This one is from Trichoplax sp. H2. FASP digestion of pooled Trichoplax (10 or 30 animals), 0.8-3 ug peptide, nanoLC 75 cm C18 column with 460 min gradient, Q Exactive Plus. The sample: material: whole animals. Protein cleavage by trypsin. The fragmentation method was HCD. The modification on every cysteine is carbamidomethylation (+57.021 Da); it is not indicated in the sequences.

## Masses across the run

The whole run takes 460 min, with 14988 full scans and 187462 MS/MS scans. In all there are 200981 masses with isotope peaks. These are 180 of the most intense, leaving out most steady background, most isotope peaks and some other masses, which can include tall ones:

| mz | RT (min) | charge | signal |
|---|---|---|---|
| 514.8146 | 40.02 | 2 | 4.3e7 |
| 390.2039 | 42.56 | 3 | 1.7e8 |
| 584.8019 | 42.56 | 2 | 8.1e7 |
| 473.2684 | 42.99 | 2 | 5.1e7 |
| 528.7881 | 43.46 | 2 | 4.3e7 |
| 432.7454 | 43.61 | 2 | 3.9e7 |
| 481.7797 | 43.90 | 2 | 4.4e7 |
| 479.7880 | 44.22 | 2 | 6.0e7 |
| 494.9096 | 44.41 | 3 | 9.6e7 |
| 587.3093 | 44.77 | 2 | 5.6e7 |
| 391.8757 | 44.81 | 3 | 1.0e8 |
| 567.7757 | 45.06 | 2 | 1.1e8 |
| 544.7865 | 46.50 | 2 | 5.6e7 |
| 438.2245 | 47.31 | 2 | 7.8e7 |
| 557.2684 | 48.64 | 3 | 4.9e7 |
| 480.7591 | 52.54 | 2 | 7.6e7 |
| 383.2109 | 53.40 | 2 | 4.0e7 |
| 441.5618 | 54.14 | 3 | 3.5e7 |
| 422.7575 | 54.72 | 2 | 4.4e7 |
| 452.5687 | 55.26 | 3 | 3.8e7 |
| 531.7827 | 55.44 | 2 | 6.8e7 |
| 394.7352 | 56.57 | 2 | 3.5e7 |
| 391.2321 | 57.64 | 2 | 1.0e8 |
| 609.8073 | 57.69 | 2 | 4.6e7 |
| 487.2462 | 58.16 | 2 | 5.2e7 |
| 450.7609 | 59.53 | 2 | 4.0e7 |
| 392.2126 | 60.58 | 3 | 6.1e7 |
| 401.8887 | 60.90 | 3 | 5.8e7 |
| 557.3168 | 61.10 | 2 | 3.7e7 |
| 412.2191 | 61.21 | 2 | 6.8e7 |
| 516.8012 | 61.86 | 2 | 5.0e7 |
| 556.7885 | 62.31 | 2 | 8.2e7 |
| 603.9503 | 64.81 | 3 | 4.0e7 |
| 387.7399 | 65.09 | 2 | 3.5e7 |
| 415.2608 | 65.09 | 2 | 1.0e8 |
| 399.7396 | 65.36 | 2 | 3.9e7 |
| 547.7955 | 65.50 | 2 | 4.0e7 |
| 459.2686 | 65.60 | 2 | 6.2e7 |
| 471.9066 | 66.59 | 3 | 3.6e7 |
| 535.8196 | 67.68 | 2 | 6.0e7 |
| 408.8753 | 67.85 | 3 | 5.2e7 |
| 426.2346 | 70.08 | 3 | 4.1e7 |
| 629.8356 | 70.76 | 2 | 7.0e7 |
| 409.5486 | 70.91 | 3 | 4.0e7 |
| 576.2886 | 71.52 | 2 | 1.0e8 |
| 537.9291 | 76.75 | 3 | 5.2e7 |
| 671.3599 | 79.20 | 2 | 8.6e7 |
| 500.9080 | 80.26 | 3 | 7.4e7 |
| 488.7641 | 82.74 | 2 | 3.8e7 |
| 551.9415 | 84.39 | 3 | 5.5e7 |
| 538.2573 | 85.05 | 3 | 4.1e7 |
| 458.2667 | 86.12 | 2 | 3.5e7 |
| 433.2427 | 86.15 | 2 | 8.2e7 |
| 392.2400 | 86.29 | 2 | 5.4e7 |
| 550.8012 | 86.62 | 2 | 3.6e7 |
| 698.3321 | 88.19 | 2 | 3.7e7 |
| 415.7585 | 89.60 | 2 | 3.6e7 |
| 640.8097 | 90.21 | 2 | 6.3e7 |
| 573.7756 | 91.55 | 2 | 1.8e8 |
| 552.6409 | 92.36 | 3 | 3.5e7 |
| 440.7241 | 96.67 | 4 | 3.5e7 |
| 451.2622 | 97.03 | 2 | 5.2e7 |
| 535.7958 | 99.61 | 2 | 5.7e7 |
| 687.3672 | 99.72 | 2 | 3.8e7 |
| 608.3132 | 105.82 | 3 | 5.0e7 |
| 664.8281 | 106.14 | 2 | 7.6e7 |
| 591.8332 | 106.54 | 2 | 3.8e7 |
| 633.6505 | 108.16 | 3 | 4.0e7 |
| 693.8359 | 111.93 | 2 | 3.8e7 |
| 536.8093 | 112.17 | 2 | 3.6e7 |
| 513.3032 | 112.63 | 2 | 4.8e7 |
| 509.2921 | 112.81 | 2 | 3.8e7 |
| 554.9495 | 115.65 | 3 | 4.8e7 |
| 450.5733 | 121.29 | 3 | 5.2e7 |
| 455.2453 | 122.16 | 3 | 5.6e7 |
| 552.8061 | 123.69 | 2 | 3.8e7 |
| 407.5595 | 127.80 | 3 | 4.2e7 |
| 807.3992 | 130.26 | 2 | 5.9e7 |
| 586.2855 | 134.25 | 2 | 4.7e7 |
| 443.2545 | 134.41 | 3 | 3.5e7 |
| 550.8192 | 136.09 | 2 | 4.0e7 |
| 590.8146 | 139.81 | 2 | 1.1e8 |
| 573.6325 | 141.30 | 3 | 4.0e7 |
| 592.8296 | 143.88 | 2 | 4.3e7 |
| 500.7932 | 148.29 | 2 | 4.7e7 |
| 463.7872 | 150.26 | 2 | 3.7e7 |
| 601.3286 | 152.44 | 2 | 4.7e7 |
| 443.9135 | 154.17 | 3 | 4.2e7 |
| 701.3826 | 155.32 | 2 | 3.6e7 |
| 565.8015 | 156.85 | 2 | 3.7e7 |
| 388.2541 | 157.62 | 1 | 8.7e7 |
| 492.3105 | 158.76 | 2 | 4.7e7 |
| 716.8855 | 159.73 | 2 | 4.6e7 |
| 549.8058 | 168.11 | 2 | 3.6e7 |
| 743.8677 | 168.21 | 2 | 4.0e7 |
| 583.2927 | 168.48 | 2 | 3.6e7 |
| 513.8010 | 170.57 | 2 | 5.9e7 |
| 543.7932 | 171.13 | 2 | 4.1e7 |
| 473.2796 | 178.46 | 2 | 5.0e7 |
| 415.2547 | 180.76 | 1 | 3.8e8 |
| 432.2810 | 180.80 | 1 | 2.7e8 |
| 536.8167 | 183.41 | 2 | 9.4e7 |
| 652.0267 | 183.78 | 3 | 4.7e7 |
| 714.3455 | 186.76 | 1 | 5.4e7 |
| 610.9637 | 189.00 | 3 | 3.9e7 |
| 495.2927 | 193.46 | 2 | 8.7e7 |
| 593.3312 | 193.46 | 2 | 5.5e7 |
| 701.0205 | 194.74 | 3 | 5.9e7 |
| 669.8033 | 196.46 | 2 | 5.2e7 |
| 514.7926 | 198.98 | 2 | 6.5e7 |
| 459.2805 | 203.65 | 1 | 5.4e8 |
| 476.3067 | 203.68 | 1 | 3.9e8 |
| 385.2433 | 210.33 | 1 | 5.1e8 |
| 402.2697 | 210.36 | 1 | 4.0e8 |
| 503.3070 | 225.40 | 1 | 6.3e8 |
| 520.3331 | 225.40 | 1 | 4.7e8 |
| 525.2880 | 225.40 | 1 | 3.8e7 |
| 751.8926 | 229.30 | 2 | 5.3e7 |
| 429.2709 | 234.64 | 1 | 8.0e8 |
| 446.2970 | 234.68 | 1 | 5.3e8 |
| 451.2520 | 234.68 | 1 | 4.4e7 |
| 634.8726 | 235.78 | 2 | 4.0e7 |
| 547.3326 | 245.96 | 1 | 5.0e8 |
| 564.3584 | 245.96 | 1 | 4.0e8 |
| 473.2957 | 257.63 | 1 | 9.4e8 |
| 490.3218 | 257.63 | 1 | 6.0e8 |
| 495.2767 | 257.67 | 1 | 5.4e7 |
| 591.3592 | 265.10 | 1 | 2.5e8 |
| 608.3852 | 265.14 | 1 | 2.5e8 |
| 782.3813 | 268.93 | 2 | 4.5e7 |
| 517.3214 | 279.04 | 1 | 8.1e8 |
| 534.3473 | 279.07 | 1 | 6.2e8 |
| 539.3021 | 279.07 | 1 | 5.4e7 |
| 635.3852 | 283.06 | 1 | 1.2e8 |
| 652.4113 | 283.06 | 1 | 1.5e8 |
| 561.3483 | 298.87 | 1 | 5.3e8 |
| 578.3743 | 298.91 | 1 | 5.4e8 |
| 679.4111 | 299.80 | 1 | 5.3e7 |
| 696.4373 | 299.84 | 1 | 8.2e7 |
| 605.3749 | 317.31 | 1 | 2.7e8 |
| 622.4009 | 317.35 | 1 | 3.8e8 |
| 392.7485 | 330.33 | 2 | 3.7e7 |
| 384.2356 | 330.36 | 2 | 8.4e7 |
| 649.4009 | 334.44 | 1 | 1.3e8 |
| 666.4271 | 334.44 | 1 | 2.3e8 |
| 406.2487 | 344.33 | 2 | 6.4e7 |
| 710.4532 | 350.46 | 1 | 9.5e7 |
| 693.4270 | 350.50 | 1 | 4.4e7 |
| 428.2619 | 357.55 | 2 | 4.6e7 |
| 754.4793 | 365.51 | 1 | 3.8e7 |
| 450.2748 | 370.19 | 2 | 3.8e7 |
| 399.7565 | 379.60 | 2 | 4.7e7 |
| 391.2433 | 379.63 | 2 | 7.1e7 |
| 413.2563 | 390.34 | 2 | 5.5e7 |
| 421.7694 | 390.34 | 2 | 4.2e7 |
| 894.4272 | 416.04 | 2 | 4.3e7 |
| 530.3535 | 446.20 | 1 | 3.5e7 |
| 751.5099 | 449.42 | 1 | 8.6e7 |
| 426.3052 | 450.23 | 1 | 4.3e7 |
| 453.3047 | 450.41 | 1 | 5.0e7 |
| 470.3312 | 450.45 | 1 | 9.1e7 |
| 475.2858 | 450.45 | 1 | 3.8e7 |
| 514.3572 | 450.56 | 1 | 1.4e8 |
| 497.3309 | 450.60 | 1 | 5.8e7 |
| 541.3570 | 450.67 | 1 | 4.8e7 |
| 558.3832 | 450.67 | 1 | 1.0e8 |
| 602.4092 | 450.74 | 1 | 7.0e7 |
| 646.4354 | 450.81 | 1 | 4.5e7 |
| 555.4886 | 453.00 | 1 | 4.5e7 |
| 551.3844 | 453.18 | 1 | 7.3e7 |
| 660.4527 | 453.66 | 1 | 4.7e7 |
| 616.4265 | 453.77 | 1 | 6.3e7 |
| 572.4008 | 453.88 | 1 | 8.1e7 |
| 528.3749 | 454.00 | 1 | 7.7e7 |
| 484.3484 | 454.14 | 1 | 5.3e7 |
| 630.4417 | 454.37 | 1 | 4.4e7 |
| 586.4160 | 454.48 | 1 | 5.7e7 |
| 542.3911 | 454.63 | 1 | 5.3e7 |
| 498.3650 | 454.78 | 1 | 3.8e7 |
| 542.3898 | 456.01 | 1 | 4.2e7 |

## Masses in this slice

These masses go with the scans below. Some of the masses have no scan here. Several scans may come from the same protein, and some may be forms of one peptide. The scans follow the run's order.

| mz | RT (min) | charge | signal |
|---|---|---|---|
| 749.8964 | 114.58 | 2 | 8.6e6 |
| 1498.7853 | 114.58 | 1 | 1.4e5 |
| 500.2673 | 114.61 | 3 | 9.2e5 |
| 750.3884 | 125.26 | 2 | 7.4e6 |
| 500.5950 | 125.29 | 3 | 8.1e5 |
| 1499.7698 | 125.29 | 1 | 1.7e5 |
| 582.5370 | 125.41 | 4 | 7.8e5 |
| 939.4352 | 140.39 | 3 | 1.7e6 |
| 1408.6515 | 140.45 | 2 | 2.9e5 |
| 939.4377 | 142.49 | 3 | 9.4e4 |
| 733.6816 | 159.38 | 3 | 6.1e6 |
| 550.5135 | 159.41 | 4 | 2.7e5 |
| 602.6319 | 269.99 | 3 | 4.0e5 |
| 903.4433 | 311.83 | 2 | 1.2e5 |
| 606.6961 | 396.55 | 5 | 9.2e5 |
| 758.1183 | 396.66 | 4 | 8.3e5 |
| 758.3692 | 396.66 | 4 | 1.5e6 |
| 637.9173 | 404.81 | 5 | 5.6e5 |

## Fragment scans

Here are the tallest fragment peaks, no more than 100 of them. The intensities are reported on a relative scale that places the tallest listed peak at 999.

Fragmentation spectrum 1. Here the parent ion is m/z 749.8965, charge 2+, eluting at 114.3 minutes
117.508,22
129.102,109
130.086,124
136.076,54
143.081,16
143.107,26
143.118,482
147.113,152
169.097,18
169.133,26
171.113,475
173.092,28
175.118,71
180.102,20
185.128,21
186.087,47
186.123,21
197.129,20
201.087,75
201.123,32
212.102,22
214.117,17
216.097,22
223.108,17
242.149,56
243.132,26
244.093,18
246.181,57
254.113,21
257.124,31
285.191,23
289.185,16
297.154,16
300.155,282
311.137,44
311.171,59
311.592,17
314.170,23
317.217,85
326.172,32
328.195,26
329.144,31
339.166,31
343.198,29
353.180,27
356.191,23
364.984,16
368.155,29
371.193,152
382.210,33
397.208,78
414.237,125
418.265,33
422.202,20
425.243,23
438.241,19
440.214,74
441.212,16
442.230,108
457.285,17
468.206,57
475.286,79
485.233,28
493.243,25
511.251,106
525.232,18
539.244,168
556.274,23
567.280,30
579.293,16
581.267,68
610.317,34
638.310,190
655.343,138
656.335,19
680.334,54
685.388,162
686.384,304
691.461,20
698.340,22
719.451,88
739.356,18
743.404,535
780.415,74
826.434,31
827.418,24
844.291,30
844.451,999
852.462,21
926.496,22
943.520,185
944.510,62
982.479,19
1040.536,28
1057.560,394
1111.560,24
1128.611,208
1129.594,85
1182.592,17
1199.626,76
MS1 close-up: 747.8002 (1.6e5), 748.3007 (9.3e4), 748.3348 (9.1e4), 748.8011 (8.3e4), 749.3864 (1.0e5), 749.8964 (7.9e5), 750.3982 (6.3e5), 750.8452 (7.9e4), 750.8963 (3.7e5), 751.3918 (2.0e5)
Marked peaks: y1 147.113; y2 246.181; y3 317.217; y4 418.265; y5 475.286; y7 686.384; y8 743.404; y9 844.451; y10 943.520; y11 1057.560; y13 1199.626; b2 171.113; b3 300.155; b4 371.193; b5 442.230; b6 556.274; b7 655.343; y1-H2O 129.102; y1-NH3 130.086; y9-H2O 826.434; y9-NH3 827.418; y10-NH3 926.496; y11-NH3 1040.536; y14-NH3^2 656.335; b4-H2O 353.180; b6-NH3 539.244; b7-NH3 638.310; b8-NH3 739.356; a2 143.118; a4 343.198; a5 414.237; int(AA) 143.081; int(TA) 173.092; int(AN) 186.087; int(NV-CO) 186.123; int(EA) 201.087; int(VT) 201.123; int(PN) 212.102; int(NV) 214.117; int(LE) 243.132; int(AAN) 257.124; int(LEA) 314.170; int(AANV) 356.191; int(PNGTA) 441.212
Interpretation: GLEAANVTGPNGTAVK
Estimated confidence: 99%
Protein: CSD domain-containing protein (TRIADDRAFT_64023, B3RZU4, Trichoplax adhaerens)

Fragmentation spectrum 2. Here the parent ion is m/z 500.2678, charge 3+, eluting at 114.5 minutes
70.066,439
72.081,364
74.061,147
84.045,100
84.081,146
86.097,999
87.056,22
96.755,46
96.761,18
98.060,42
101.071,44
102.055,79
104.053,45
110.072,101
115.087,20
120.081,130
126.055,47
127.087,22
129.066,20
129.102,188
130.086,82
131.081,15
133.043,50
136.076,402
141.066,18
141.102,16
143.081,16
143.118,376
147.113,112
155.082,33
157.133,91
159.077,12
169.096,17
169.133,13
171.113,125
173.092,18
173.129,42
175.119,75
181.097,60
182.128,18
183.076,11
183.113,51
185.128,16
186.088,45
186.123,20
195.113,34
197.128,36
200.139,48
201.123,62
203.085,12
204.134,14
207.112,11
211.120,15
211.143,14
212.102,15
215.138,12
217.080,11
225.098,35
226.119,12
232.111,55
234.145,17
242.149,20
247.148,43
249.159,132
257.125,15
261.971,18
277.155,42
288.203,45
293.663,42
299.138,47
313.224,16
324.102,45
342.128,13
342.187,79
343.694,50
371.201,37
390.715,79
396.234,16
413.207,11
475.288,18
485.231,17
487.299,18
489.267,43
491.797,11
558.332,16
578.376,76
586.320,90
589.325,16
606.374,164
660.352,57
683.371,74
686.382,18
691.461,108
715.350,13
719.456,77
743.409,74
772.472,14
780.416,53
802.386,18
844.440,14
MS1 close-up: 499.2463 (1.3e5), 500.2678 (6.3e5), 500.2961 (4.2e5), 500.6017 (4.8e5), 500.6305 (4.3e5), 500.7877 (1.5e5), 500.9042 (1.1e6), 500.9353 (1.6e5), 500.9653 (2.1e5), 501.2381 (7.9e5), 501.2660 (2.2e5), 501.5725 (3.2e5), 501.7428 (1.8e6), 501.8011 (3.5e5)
Same neutral mass as scan 1, at another charge and at about the same time. Shared peaks include scan 1's b2, y1, y5, y7, y8 and y9.
Marked peaks: y1 147.113; y1^2 74.061; y5 475.288; y6 589.325; y7 686.382; y7^2 343.694; y8 743.409; y9 844.440; b2 171.113; y1-H2O 129.102; y1-NH3 130.086; y4-NH3^2 201.123; a2 143.118; int(AA-CO) 115.087; int(GP-CO) 127.087; int(TG-CO) 131.081; int(TG-H2O) 141.066; int(AA) 143.081; int(GP) 155.082; int(TG) 159.077; int(TA) 173.092; int(AN) 186.088; int(PN) 212.102; int(AAN) 257.125; imm. P 70.066; imm. V 72.081; imm. E-H2O 84.045; imm. K-NH3 84.081; imm. L/I 86.097; imm. N 87.056; imm. E 102.055
Interpretation: GLEAANVTGPNGTAVK
Estimated confidence: 90%
Protein: CSD domain-containing protein (TRIADDRAFT_64023, B3RZU4, Trichoplax adhaerens)

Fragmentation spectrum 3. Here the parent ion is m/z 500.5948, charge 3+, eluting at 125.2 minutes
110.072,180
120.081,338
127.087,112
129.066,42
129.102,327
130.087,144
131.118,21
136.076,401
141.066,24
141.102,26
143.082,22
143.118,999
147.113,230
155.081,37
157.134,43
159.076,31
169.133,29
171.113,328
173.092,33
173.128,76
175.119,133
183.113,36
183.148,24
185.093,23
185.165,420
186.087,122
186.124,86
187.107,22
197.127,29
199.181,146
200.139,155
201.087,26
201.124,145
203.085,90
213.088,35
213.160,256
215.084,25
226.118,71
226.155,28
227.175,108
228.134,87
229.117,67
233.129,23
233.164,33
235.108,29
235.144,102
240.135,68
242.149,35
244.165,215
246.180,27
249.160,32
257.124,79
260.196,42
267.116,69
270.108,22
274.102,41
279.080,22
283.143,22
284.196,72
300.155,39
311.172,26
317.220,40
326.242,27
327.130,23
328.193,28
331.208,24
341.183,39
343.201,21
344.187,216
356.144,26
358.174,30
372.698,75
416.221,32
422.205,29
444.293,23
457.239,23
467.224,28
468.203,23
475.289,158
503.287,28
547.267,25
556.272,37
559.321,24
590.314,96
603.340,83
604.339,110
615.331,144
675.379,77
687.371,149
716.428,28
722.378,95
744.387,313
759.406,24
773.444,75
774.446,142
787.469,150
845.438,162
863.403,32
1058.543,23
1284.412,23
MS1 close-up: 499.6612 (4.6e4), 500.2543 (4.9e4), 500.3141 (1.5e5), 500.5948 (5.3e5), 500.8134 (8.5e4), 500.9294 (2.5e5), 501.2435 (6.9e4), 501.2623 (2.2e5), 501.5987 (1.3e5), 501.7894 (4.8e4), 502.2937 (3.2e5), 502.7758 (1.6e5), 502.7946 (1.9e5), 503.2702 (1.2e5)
Against scan 2, this peptide measures about 0.98 Da heavier. The peaks in common include that scan's b2, y1 and y5. Moved by the same mass, divided by the ion's charge: that scan's y6 to 590.314, y7 to 687.371, y7^2 to 344.187, y8 to 744.387, y9 to 845.438.
Marked peaks: y1 147.113; y2 246.180; y3 317.220; y5 475.289; y6 590.314; y7 687.371; y7^2 344.187; y8 744.387; y8^2 372.698; y9 845.438; y11 1058.543; b2 171.113; b3 300.155; b6 556.272; y1-H2O 129.102; y1-NH3 130.087; y4-NH3^2 201.124; a2 143.118; int(AAN) 257.124; int(GPN(deam)) 270.108; int(N(deam)GT) 274.102; int(GPN(deam)G) 327.130
Interpretation: GLEAANVTGPN(deam)GTAVK
Estimated confidence: 99%
Protein: CSD domain-containing protein (TRIADDRAFT_64023, B3RZU4, Trichoplax adhaerens)

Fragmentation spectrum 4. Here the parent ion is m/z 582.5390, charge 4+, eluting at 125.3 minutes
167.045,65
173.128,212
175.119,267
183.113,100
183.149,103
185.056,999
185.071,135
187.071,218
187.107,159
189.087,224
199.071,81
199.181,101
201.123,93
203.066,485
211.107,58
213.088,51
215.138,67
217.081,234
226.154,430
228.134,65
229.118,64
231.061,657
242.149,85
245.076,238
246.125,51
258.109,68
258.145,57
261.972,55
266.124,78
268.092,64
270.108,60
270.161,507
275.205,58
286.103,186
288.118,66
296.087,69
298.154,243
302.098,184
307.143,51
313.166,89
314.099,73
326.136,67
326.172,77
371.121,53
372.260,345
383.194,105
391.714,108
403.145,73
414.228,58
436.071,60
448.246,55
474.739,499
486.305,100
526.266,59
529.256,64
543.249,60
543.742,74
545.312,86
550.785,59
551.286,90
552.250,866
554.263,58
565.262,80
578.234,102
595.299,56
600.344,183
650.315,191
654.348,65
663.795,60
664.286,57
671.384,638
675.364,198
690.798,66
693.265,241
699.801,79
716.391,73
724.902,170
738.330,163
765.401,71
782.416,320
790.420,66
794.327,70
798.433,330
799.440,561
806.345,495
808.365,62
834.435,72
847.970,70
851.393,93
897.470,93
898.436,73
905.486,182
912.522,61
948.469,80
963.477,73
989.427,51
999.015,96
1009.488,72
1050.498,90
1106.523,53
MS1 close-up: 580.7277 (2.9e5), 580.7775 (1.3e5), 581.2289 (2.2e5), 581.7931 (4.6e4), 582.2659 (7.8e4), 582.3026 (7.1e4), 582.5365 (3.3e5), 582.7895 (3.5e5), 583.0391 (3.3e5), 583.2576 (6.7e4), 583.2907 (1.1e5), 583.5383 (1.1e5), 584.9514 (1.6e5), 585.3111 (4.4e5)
Marked peaks: y2 275.205; y3 372.260; y4 486.305; y5 600.344; y6 671.384; y7 799.440; y8 912.522; y12^2 675.364; y13^2 724.902; y14^2 798.433; y15^2 847.970; y16^2 905.486; b2 231.061; y6-NH3 654.348; y7-NH3 782.416; y7-NH3^2 391.714; y8-NH3^2 448.246; y13-NH3^2 716.391; b3-H2O 314.099; b4-H2O 371.121; b12-H2O^2 663.795; b12-NH3^2 664.286; b13-NH3^2 699.801; a2 203.066; int(TGE-H2O) 270.108; int(TGE) 288.118; int(GED) 302.098; int(DTGE) 403.145
Interpretation: DDTGEDVFVHQTAIQANNPKK
Estimated confidence: 99%
Protein: CSD domain-containing protein (TRIADDRAFT_64023, B3RZU4, Trichoplax adhaerens)

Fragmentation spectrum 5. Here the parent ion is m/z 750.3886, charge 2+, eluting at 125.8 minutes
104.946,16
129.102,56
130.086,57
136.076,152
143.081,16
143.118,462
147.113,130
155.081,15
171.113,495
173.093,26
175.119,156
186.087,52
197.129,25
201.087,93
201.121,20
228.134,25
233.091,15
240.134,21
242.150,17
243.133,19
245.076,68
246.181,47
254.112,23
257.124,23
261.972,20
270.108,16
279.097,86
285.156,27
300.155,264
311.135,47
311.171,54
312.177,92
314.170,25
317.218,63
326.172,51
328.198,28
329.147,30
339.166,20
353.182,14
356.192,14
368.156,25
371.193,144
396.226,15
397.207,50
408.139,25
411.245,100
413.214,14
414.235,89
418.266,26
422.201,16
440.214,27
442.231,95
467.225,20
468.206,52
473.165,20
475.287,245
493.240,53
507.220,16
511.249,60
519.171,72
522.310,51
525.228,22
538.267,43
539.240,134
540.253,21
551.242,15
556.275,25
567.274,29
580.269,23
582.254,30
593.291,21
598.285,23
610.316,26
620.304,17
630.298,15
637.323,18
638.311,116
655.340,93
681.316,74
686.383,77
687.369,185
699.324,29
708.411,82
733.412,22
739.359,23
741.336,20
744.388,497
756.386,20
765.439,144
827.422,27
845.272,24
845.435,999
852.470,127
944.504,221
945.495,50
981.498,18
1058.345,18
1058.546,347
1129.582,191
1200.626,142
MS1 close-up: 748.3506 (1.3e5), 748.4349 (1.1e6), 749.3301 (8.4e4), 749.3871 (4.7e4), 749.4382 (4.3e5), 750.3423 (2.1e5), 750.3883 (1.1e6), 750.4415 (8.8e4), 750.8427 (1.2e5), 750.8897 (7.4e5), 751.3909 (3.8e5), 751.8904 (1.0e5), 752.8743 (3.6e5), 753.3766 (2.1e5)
Same neutral mass as scan 3, in a different charge state. Shared peaks include scan 3's y1, y2, y3, y5, y7, y8, y9 and y11.
Marked peaks: y1 147.113; y2 246.181; y3 317.218; y4 418.266; y5 475.287; y7 687.369; y8 744.388; y9 845.435; y10 944.504; y11 1058.546; y12 1129.582; y13 1200.626; b2 171.113; b3 300.155; b4 371.193; b5 442.231; b6 556.275; b7 655.340; b8 756.386; y1-H2O 129.102; y1-NH3 130.086; y9-H2O 827.422; b4-H2O 353.182; b6-H2O 538.267; b6-NH3 539.240; b7-NH3 638.311; b8-NH3 739.359; a2 143.118; a5 414.235; int(AA) 143.081; int(GP) 155.081; int(TA) 173.093; int(AN) 186.087; int(EA) 201.087; int(VT) 201.121; int(LE) 243.133; int(AAN) 257.124; int(GPN(deam)) 270.108; int(ANV) 285.156; int(LEA) 314.170; int(AANV) 356.192
Interpretation: GLEAANVTGPN(deam)GTAVK
Estimated confidence: 98%
Protein: CSD domain-containing protein (TRIADDRAFT_64023, B3RZU4, Trichoplax adhaerens)

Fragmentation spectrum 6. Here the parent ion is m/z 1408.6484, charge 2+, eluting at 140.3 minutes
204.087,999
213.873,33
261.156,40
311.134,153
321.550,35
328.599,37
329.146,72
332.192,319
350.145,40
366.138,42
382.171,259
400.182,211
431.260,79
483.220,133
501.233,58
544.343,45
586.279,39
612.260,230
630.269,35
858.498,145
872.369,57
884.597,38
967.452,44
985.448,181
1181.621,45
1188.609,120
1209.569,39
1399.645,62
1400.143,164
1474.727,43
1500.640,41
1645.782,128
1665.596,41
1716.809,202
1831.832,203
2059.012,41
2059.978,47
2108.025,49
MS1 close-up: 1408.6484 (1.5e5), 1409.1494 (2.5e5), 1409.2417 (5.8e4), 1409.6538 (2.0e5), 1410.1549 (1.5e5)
Marked peaks: y2 261.156; y3 332.192; y4 431.260; y5 544.343; y8 858.498; y11 1188.609; y14 1474.727; y16 1645.782; y17 1716.809; y18 1831.832; b3 329.146; b4 400.182; b5 501.233; b6 630.269; b8 872.369; b9 985.448; b3-H2O 311.134; b4-H2O 382.171; b5-H2O 483.220; b6-H2O 612.260; b9-H2O 967.452; parent-H2O^2 1399.645; parent-NH3^2 1400.143
Interpretation: (ac)-ANTATEQNIDAGNGNDSNEGKELVANK
Estimated confidence: 99%
Protein: CSD domain-containing protein (TRIADDRAFT_64023, B3RZU4, Trichoplax adhaerens)

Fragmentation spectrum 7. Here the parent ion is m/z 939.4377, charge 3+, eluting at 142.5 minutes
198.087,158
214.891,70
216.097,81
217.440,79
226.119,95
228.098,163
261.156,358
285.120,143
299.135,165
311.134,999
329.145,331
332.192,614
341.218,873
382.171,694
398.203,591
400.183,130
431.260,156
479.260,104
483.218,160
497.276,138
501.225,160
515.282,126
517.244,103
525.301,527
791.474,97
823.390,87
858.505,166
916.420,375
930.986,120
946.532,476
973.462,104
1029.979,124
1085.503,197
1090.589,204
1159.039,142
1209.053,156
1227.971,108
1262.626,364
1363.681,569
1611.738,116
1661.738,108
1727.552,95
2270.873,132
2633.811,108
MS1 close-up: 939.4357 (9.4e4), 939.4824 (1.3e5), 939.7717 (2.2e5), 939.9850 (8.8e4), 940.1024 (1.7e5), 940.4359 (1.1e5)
The same neutral mass as scan 6, in a different charge state, but 2 min later. The peaks in common include that scan's b3, b4, b5, y2, y3, y4 and y8.
Marked peaks: y2 261.156; y3 332.192; y4 431.260; y8 858.505; y16^2 823.390; y18^2 916.420; y20^2 1029.979; y23^2 1209.053; b2 228.098; b3 329.145; b4 400.183; b5 501.225; y21-NH3^2 1085.503; b3-H2O 311.134; b4-H2O 382.171; b5-H2O 483.218; int(NT-H2O) 198.087; int(NT) 216.097
Interpretation: (ac)-ANTATEQNIDAGNGNDSNEGKELVANK
Estimated confidence: 90%
Protein: CSD domain-containing protein (TRIADDRAFT_64023, B3RZU4, Trichoplax adhaerens)

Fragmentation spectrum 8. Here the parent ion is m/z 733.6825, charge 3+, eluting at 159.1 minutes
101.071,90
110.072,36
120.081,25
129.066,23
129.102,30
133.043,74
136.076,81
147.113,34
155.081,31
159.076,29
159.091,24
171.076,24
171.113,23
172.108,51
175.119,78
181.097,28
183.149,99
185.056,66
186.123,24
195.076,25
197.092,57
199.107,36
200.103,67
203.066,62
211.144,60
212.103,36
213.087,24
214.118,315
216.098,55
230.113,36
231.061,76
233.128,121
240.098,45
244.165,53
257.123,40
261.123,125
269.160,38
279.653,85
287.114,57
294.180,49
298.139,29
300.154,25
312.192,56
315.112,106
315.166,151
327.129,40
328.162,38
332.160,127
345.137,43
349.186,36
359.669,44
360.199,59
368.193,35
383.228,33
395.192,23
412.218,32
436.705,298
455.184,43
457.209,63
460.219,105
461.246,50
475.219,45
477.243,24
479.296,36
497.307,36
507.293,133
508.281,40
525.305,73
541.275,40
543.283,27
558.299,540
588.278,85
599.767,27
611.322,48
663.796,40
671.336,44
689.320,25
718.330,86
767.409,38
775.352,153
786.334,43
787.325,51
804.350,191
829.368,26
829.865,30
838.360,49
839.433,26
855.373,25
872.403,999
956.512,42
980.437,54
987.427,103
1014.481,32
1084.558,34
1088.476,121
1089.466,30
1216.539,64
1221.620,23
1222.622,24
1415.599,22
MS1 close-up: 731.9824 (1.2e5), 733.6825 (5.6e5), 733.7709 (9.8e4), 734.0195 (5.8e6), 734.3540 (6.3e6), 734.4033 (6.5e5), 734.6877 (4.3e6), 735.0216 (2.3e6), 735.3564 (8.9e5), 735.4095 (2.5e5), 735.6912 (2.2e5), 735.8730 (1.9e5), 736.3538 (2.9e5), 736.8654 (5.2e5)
Relative to scan 4, the neutral mass is about 128.10 Da lighter. The peaks in common include scan 4's b2. Shifted by that mass, divided by the ion's charge: scan 4's y3 to 244.165 (y2 here), y6 to 543.283 (y5 here), y7 to 671.336 (y6 here), y12^2 to 611.322 (y11^2 here).
Marked peaks: y1 147.113; y2 244.165; y5 543.283; y6 671.336; y9 956.512; y10 1084.558; y11 1221.620; y11^2 611.322; b2 231.061; b13 1415.599; y1-H2O 129.102; y7-NH3 767.409; b12-H2O^2 663.796; a2 203.066; imm. Q 101.071; imm. H 110.072; imm. F 120.081; y11 isotope 1222.622
Interpretation: DDTGEDVFVHQTAIQANNPK
Estimated confidence: 90%
Protein: CSD domain-containing protein (TRIADDRAFT_64023, B3RZU4, Trichoplax adhaerens)
Apparently also in the isolation window: VNTPLPYAQQTDPGCPTGQR, charge 3, m/z 734.02; its peaks: y1 175.119; b2 214.118; b3 315.166; y3 360.199; b4 412.218; y4 461.246; b5 525.305; y5 558.299; y6 718.330; y7 775.352; y8 872.403; y9 987.427; y10 1088.476; y11 1216.539

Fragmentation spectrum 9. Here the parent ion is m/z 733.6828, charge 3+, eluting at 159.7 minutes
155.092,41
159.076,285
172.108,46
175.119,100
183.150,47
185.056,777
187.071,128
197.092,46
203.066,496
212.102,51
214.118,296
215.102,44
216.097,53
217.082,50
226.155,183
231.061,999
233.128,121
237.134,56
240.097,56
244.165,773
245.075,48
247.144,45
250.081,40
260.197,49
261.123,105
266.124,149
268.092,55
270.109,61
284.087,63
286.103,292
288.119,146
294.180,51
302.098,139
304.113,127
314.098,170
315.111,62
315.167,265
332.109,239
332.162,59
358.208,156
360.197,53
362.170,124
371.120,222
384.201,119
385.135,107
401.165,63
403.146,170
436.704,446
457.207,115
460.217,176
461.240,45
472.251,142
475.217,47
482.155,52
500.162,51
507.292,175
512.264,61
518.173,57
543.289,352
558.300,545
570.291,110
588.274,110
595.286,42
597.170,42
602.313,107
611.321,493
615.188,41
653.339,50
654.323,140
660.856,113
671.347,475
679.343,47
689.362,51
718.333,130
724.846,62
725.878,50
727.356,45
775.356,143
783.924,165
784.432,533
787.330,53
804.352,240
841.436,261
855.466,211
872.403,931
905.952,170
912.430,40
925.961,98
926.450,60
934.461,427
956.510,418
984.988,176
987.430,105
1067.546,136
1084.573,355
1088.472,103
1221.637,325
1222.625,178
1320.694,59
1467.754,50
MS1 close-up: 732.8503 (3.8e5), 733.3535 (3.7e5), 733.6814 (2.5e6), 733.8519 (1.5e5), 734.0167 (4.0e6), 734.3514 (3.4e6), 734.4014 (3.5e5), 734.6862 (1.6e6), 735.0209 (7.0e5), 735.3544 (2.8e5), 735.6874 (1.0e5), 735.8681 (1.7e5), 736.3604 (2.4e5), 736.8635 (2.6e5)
Same precursor as scan 8. Recurring here: scan 8's b2, y2, y5, y6, y9, y10, y11 and y11^2.
Marked peaks: y2 244.165; y3 358.208; y4 472.251; y5 543.289; y6 671.347; y7 784.432; y8 855.466; y9 956.510; y10 1084.573; y11 1221.637; y11^2 611.321; y12 1320.694; y12^2 660.856; y13 1467.754; y14^2 783.924; y15^2 841.436; y16^2 905.952; y17^2 934.461; y18^2 984.988; b2 231.061; b3 332.109; b5 518.173; y2-H2O 226.155; y6-NH3 654.323; y7-NH3^2 384.201; y10-NH3 1067.546; y11-H2O^2 602.313; y13-NH3^2 725.878; y17-NH3^2 925.961; b3-H2O 314.098; b4-H2O 371.120; b5-H2O 500.162; b6-H2O 615.188; a2 203.066; a3 304.113; int(TG) 159.076; int(GE) 187.071; int(NP) 212.102; int(DV) 215.102; int(DT) 217.082; int(VH) 237.134; int(ED) 245.075; int(VF) 247.144; int(HQ) 266.124; int(TGE-H2O) 270.109; int(GED-H2O) 284.087; int(TGE) 288.119; int(GED) 302.098; int(DVF) 362.170; int(GEDV) 401.165; int(DTGE) 403.146; int(DVFV) 461.240; int(FVHQ) 512.264
Interpretation: DDTGEDVFVHQTAIQANNPK
Estimated confidence: 99%
Protein: CSD domain-containing protein (TRIADDRAFT_64023, B3RZU4, Trichoplax adhaerens)

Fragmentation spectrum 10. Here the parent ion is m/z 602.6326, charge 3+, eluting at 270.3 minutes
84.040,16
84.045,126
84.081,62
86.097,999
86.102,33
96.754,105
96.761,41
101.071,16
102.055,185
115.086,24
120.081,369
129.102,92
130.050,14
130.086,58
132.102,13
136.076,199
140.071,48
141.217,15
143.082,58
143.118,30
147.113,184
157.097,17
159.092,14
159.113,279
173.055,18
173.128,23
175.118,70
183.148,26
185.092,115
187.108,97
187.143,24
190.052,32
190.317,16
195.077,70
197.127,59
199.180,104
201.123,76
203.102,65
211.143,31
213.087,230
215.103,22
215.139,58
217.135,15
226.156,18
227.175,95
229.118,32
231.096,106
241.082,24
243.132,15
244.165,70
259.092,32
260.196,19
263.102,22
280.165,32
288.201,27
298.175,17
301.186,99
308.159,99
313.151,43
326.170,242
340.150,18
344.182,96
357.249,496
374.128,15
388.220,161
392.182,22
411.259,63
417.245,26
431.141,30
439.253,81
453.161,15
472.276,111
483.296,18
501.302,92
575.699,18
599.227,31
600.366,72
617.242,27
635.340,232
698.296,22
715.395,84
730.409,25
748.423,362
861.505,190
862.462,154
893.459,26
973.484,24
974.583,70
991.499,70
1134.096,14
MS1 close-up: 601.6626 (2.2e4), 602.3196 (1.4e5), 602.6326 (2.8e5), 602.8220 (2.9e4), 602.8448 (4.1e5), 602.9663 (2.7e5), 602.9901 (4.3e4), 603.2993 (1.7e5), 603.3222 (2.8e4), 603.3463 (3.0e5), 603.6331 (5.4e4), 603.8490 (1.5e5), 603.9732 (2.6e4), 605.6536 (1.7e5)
Marked peaks: y1 147.113; y2 244.165; y3 301.186; y4 388.220; y5 501.302; y6 600.366; y7 715.395; y8 862.462; y9 991.499; b2 187.108; b6 617.242; y1-H2O 129.102; y1-NH3 130.086; y2-H2O 226.156; y5-H2O 483.296; y9-H2O 973.484; b6-H2O 599.227; b7-H2O 698.296; a2 159.113; int(GDEE) 431.141; imm. E-H2O 84.045; imm. K-NH3 84.081; imm. L/I 86.097; imm. E 102.055; imm. F 120.081
Interpretation: SVGDEEVVEFDVLSGPK
Estimated confidence: 99%
Protein: CSD domain-containing protein (TRIADDRAFT_64023, B3RZU4, Trichoplax adhaerens)
Apparently also in the isolation window: ETLLLYDPLK, charge 2, m/z 602.84; its peaks: b2 231.096; y2 260.196; b3 344.182; y3 357.249; y4 472.276; y5 635.340; y6 748.423; y7 861.505

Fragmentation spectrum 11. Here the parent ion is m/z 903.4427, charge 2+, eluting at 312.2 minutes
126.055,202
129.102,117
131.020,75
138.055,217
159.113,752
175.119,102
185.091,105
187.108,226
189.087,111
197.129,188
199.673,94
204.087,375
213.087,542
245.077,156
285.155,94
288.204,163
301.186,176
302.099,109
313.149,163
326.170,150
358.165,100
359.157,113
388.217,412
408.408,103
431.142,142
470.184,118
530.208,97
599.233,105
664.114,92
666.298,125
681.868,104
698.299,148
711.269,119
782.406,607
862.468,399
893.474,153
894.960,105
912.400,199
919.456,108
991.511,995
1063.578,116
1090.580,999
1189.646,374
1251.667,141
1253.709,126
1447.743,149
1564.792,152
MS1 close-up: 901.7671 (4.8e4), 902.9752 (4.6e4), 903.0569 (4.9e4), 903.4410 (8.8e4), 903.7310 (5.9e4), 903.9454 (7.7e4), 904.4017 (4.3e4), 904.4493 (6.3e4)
The same neutral mass as scan 10, at another charge, but 42 min later. The peaks in common include scan 10's b2, y3, y4, y8 and y9.
Marked peaks: y3 301.186; y4 388.217; y8 862.468; y9 991.511; y10 1090.580; y11 1189.646; y13 1447.743; b2 187.108; b4 359.157; y1-H2O 129.102; b5-H2O 470.184; b6-H2O 599.233; b7-H2O 698.299; a2 159.113; int(DE) 245.077; int(GDE) 302.099; int(GDEE) 431.142
Interpretation: SVGDEEVVEFDVLSGPK
Estimated confidence: 99%
Protein: CSD domain-containing protein (TRIADDRAFT_64023, B3RZU4, Trichoplax adhaerens)

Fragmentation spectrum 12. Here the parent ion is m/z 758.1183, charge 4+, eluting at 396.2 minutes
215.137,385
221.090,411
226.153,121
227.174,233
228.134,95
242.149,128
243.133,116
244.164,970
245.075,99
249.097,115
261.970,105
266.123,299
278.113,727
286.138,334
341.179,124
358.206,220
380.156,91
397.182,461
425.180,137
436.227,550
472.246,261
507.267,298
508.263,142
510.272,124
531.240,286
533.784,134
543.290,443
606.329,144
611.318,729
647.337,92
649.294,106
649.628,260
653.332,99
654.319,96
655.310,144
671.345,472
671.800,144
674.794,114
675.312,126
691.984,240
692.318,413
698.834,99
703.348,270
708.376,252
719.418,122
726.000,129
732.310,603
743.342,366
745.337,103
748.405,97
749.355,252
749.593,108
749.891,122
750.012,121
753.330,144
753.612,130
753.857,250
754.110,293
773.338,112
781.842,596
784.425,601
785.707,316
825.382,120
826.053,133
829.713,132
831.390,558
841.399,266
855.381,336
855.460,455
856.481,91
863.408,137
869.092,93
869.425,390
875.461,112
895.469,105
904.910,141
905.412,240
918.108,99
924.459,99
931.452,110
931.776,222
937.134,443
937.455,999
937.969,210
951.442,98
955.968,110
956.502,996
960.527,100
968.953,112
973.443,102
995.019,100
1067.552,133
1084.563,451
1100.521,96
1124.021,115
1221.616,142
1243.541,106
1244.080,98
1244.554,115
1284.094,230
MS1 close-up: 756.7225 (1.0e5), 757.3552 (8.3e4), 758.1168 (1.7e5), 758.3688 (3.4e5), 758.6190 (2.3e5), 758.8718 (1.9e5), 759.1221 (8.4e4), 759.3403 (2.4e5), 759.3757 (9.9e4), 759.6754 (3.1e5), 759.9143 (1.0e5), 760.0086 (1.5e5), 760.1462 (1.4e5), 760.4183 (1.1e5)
Relative to scan 9, this peptide measures about 830.42 Da heavier. The peaks in common include scan 9's y5, y6, y7, y8, y9, y10, y11 and y11^2.
Marked peaks: y2 244.164; y3 358.206; y4 472.246; y5 543.290; y6 671.345; y7 784.425; y8 855.460; y9 956.502; y10 1084.563; y11 1221.616; y11^2 611.318; y21^3 785.707; y22^3 831.390; y23^3 869.092; y24^3 918.108; y25^3 937.134; b2 221.090; b3 278.113; b4 425.180; b6 675.312; b9^2 531.240; b12^2 674.794; b13^2 732.310; b14^2 781.842; b15^2 855.381; b16^2 904.910; b17^2 973.443; b17^3 649.294; b18^3 691.984; b20^3 749.355; b22^2 1244.080; b22^3 829.713; y2-H2O 226.153; y3-NH3 341.179; y6-NH3 654.319; y10-NH3 1067.552; y10-H2O^2 533.784; b14-NH3^2 773.338; a4 397.182; parent-H2O^4 753.612; parent-NH3^4 753.857; int(IQ) 242.149; int(ED) 245.075; int(HQ) 266.123; b18^3 isotope 692.318; parent-NH3^4 isotope 754.110; b16^2 isotope 905.412
Interpretation: GYGFIHRDDTGEDVFVHQTAIQANNPK
Estimated confidence: 99%
Protein: CSD domain-containing protein (TRIADDRAFT_64023, B3RZU4, Trichoplax adhaerens)

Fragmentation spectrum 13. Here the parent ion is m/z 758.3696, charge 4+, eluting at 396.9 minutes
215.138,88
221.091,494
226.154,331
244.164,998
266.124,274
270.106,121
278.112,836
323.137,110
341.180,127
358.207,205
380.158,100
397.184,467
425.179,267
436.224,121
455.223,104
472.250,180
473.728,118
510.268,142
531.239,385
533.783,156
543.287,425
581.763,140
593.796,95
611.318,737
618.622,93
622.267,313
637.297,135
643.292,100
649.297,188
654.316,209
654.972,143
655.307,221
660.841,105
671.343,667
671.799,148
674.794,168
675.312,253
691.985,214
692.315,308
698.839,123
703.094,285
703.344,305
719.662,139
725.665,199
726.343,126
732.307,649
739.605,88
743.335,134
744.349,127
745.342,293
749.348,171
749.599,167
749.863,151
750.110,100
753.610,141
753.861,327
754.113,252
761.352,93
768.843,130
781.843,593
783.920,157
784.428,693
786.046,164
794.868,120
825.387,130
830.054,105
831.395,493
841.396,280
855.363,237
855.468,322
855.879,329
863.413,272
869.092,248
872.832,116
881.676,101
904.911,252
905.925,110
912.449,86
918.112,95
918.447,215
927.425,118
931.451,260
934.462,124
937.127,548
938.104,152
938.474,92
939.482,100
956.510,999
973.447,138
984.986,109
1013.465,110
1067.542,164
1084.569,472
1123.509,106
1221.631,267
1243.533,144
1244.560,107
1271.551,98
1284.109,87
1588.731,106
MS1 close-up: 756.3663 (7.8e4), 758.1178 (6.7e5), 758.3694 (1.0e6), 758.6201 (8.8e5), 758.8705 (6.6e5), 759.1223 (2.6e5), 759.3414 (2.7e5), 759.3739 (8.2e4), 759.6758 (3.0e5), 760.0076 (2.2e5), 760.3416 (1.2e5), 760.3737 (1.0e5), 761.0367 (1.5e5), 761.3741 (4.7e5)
Marked peaks: y2 244.164; y3 358.207; y4 472.250; y5 543.287; y6 671.343; y7 784.428; y8 855.468; y9 956.510; y10 1084.569; y11 1221.631; y11^2 611.318; y14^2 783.920; y17^2 934.462; y18^2 984.986; y22^3 831.395; y23^3 869.092; y24^3 918.112; y25^3 937.127; y25^4 703.094; b2 221.091; b3 278.112; b4 425.179; b8^2 473.728; b9^2 531.239; b10^2 581.763; b12^2 674.794; b13^2 732.307; b14^2 781.843; b16^2 904.911; b17^2 973.447; b17^3 649.297; b18^3 691.985; b19^3 725.665; b20^2 1123.509; b20^3 749.348; y2-H2O 226.154; y3-NH3 341.180; y4-NH3 455.223; y6-NH3 654.316; y9-NH3 939.482; y10-NH3 1067.542; y10-H2O^2 533.783; a4 397.184; parent-H2O^4 753.610; parent-NH3^4 753.861; int(HQ) 266.124; b18^3 isotope 692.315; y25^4 isotope 703.344; parent-NH3^4 isotope 754.113; y24^3 isotope 918.447
Interpretation: GYGFIHRDDTGEDVFVHQTAIQANNPK at M+1
Estimated confidence: 99%
Protein: CSD domain-containing protein (TRIADDRAFT_64023, B3RZU4, Trichoplax adhaerens)

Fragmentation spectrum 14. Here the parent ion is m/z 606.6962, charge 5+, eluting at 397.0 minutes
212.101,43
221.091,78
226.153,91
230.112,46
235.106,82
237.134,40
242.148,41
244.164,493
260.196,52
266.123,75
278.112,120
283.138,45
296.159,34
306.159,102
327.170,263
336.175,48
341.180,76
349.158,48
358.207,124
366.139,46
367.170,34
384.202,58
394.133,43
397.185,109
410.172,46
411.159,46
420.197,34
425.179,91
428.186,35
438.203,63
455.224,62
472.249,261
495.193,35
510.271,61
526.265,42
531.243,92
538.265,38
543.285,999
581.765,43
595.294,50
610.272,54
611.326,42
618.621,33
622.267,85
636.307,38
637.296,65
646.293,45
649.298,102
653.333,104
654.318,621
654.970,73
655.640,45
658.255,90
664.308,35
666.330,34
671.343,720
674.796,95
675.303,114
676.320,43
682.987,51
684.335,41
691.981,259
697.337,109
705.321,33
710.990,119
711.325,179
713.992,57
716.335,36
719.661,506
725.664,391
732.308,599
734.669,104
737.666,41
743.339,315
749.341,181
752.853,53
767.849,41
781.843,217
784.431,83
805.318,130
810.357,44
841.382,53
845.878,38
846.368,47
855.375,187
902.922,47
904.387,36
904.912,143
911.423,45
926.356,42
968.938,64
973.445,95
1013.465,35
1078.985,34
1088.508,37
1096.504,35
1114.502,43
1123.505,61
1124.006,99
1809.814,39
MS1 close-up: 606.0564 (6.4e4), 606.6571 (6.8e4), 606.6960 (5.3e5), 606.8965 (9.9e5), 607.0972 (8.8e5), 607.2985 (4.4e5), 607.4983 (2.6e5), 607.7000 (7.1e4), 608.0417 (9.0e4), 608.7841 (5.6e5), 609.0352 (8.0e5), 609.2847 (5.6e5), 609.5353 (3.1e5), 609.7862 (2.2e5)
Same neutral mass as scan 12, in a different charge state. Recurring here: scan 12's b18^3, b20^3, y2, y3, y4, y5, y6 and y7.
Marked peaks: y2 244.164; y3 358.207; y4 472.249; y5 543.285; y6 671.343; y6^2 336.175; y7 784.431; b2 221.091; b3 278.112; b4 425.179; b5 538.265; b9^2 531.243; b10^2 581.765; b11^2 610.272; b12^2 674.796; b13^2 732.308; b14^2 781.843; b15^2 855.375; b16^2 904.912; b17^2 973.445; b17^3 649.298; b18^3 691.981; b19^3 725.664; b20^2 1123.505; b20^3 749.341; y2-H2O 226.153; y3-NH3 341.180; y4-NH3 455.224; y6-NH3 654.318; y7-NH3^2 384.202; b15-H2O^2 846.368; b19-H2O^2 1078.985; b20-H2O^2 1114.502; a4 397.185; a5 510.271; int(NP) 212.101; int(QT) 230.112; int(VH) 237.134; int(IQ) 242.148; int(HQ) 266.123; int(HQT-H2O) 349.158; int(HQT) 367.170; int(QANN) 428.186; b12^2 isotope 675.303; b20^2 isotope 1124.006
Interpretation: GYGFIHRDDTGEDVFVHQTAIQANNPK
Estimated confidence: 99%
Protein: CSD domain-containing protein (TRIADDRAFT_64023, B3RZU4, Trichoplax adhaerens)

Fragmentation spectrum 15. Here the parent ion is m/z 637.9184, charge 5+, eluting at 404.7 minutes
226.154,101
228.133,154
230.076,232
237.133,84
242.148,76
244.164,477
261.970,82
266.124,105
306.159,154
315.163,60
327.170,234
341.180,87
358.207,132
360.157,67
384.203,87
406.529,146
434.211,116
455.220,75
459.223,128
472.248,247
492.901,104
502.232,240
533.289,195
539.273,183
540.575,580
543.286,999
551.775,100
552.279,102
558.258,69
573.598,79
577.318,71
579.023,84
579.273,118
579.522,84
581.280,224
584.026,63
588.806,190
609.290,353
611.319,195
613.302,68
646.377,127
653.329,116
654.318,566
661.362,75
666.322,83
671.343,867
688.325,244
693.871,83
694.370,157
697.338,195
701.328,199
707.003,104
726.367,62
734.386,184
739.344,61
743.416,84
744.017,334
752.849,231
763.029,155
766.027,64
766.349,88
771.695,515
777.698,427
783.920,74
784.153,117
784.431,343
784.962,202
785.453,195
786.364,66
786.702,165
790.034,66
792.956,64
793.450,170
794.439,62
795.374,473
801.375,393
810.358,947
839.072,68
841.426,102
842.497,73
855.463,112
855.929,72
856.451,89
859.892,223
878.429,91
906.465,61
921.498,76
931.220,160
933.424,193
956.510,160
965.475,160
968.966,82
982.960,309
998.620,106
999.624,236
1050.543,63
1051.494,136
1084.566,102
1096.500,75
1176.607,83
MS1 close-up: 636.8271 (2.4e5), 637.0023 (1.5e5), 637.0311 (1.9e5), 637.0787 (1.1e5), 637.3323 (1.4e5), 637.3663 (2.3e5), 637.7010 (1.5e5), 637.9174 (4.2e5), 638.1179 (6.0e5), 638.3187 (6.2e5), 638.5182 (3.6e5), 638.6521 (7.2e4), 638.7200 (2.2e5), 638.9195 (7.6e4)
Against scan 14, this peptide measures about 156.11 Da heavier. Shared peaks include that scan's y2, y3, y4, y5, y6 and y7. Moved by the same mass, divided by the ion's charge: that scan's b4 to 581.280 (b5 here), b5 to 694.370 (b6 here), b9^2 to 609.290 (b10^2 here), b11^2 to 688.325 (b12^2 here), b12^2 to 752.849 (b13^2 here).
Marked peaks: y2 244.164; y3 358.207; y4 472.248; y5 543.286; y6 671.343; y7 784.431; y8 855.463; y9 956.510; y10 1084.566; y11^2 611.319; y13^2 734.386; y14^2 783.920; y15^2 841.426; b4 434.211; b5 581.280; b6 694.370; b9^2 551.775; b10^2 609.290; b10^3 406.529; b12^2 688.325; b12^3 459.223; b13^2 752.849; b13^3 502.232; b14^2 810.358; b14^3 540.575; b15^2 859.892; b15^3 573.598; b16^2 933.424; b17^2 982.960; b18^2 1051.494; b18^3 701.328; b19^3 744.017; b20^3 777.698; b21^3 801.375; b22^3 839.072; y2-H2O 226.154; y3-NH3 341.180; y4-NH3 455.220; y6-NH3 654.318; y7-NH3^2 384.203; int(VH) 237.133; int(IQ) 242.148; int(HQ) 266.124; b9^2 isotope 552.279
Interpretation: RGYGFIHRDDTGEDVFVHQTAIQANNPK
Estimated confidence: 99%
Protein: CSD domain-containing protein (TRIADDRAFT_64023, B3RZU4, Trichoplax adhaerens)

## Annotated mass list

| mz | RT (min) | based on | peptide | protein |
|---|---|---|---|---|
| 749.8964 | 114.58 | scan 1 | GLEAANVTGPNGTAVK | CSD domain-containing protein (B3RZU4) |
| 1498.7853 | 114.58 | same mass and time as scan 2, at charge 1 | GLEAANVTGPNGTAVK | CSD domain-containing protein (B3RZU4) |
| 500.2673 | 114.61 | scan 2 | GLEAANVTGPNGTAVK | CSD domain-containing protein (B3RZU4) |
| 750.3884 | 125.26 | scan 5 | GLEAANVTGPN(deam)GTAVK | CSD domain-containing protein (B3RZU4) |
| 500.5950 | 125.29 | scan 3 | GLEAANVTGPN(deam)GTAVK | CSD domain-containing protein (B3RZU4) |
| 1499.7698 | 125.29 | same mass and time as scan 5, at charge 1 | GLEAANVTGPN(deam)GTAVK | CSD domain-containing protein (B3RZU4) |
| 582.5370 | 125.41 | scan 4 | DDTGEDVFVHQTAIQANNPKK | CSD domain-containing protein (B3RZU4) |
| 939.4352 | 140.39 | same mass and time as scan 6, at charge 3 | (ac)-ANTATEQNIDAGNGNDSNEGKELVANK | CSD domain-containing protein (B3RZU4) |
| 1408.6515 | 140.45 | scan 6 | (ac)-ANTATEQNIDAGNGNDSNEGKELVANK | CSD domain-containing protein (B3RZU4) |
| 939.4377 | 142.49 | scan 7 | (ac)-ANTATEQNIDAGNGNDSNEGKELVANK | CSD domain-containing protein (B3RZU4) |
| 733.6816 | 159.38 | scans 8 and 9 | DDTGEDVFVHQTAIQANNPK | CSD domain-containing protein (B3RZU4) |
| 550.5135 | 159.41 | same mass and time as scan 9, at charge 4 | DDTGEDVFVHQTAIQANNPK | CSD domain-containing protein (B3RZU4) |
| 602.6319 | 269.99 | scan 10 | SVGDEEVVEFDVLSGPK | CSD domain-containing protein (B3RZU4) |
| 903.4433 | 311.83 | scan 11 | SVGDEEVVEFDVLSGPK | CSD domain-containing protein (B3RZU4) |
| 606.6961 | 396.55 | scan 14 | GYGFIHRDDTGEDVFVHQTAIQANNPK | CSD domain-containing protein (B3RZU4) |
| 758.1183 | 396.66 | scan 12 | GYGFIHRDDTGEDVFVHQTAIQANNPK | CSD domain-containing protein (B3RZU4) |
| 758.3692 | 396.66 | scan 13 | GYGFIHRDDTGEDVFVHQTAIQANNPK at M+1 | CSD domain-containing protein (B3RZU4) |
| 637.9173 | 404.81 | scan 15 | RGYGFIHRDDTGEDVFVHQTAIQANNPK | CSD domain-containing protein (B3RZU4) |

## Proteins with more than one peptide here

- Scans 1, 2, 3, 4, 5, 6, 7, 8, 9, 10, 11, 12, 13, 14 and 15: 7 peptides of CSD domain-containing protein (TRIADDRAFT_64023, B3RZU4, Trichoplax adhaerens). These scans cover residues 2-28, 40-68 and 72-104 of its 279 residues.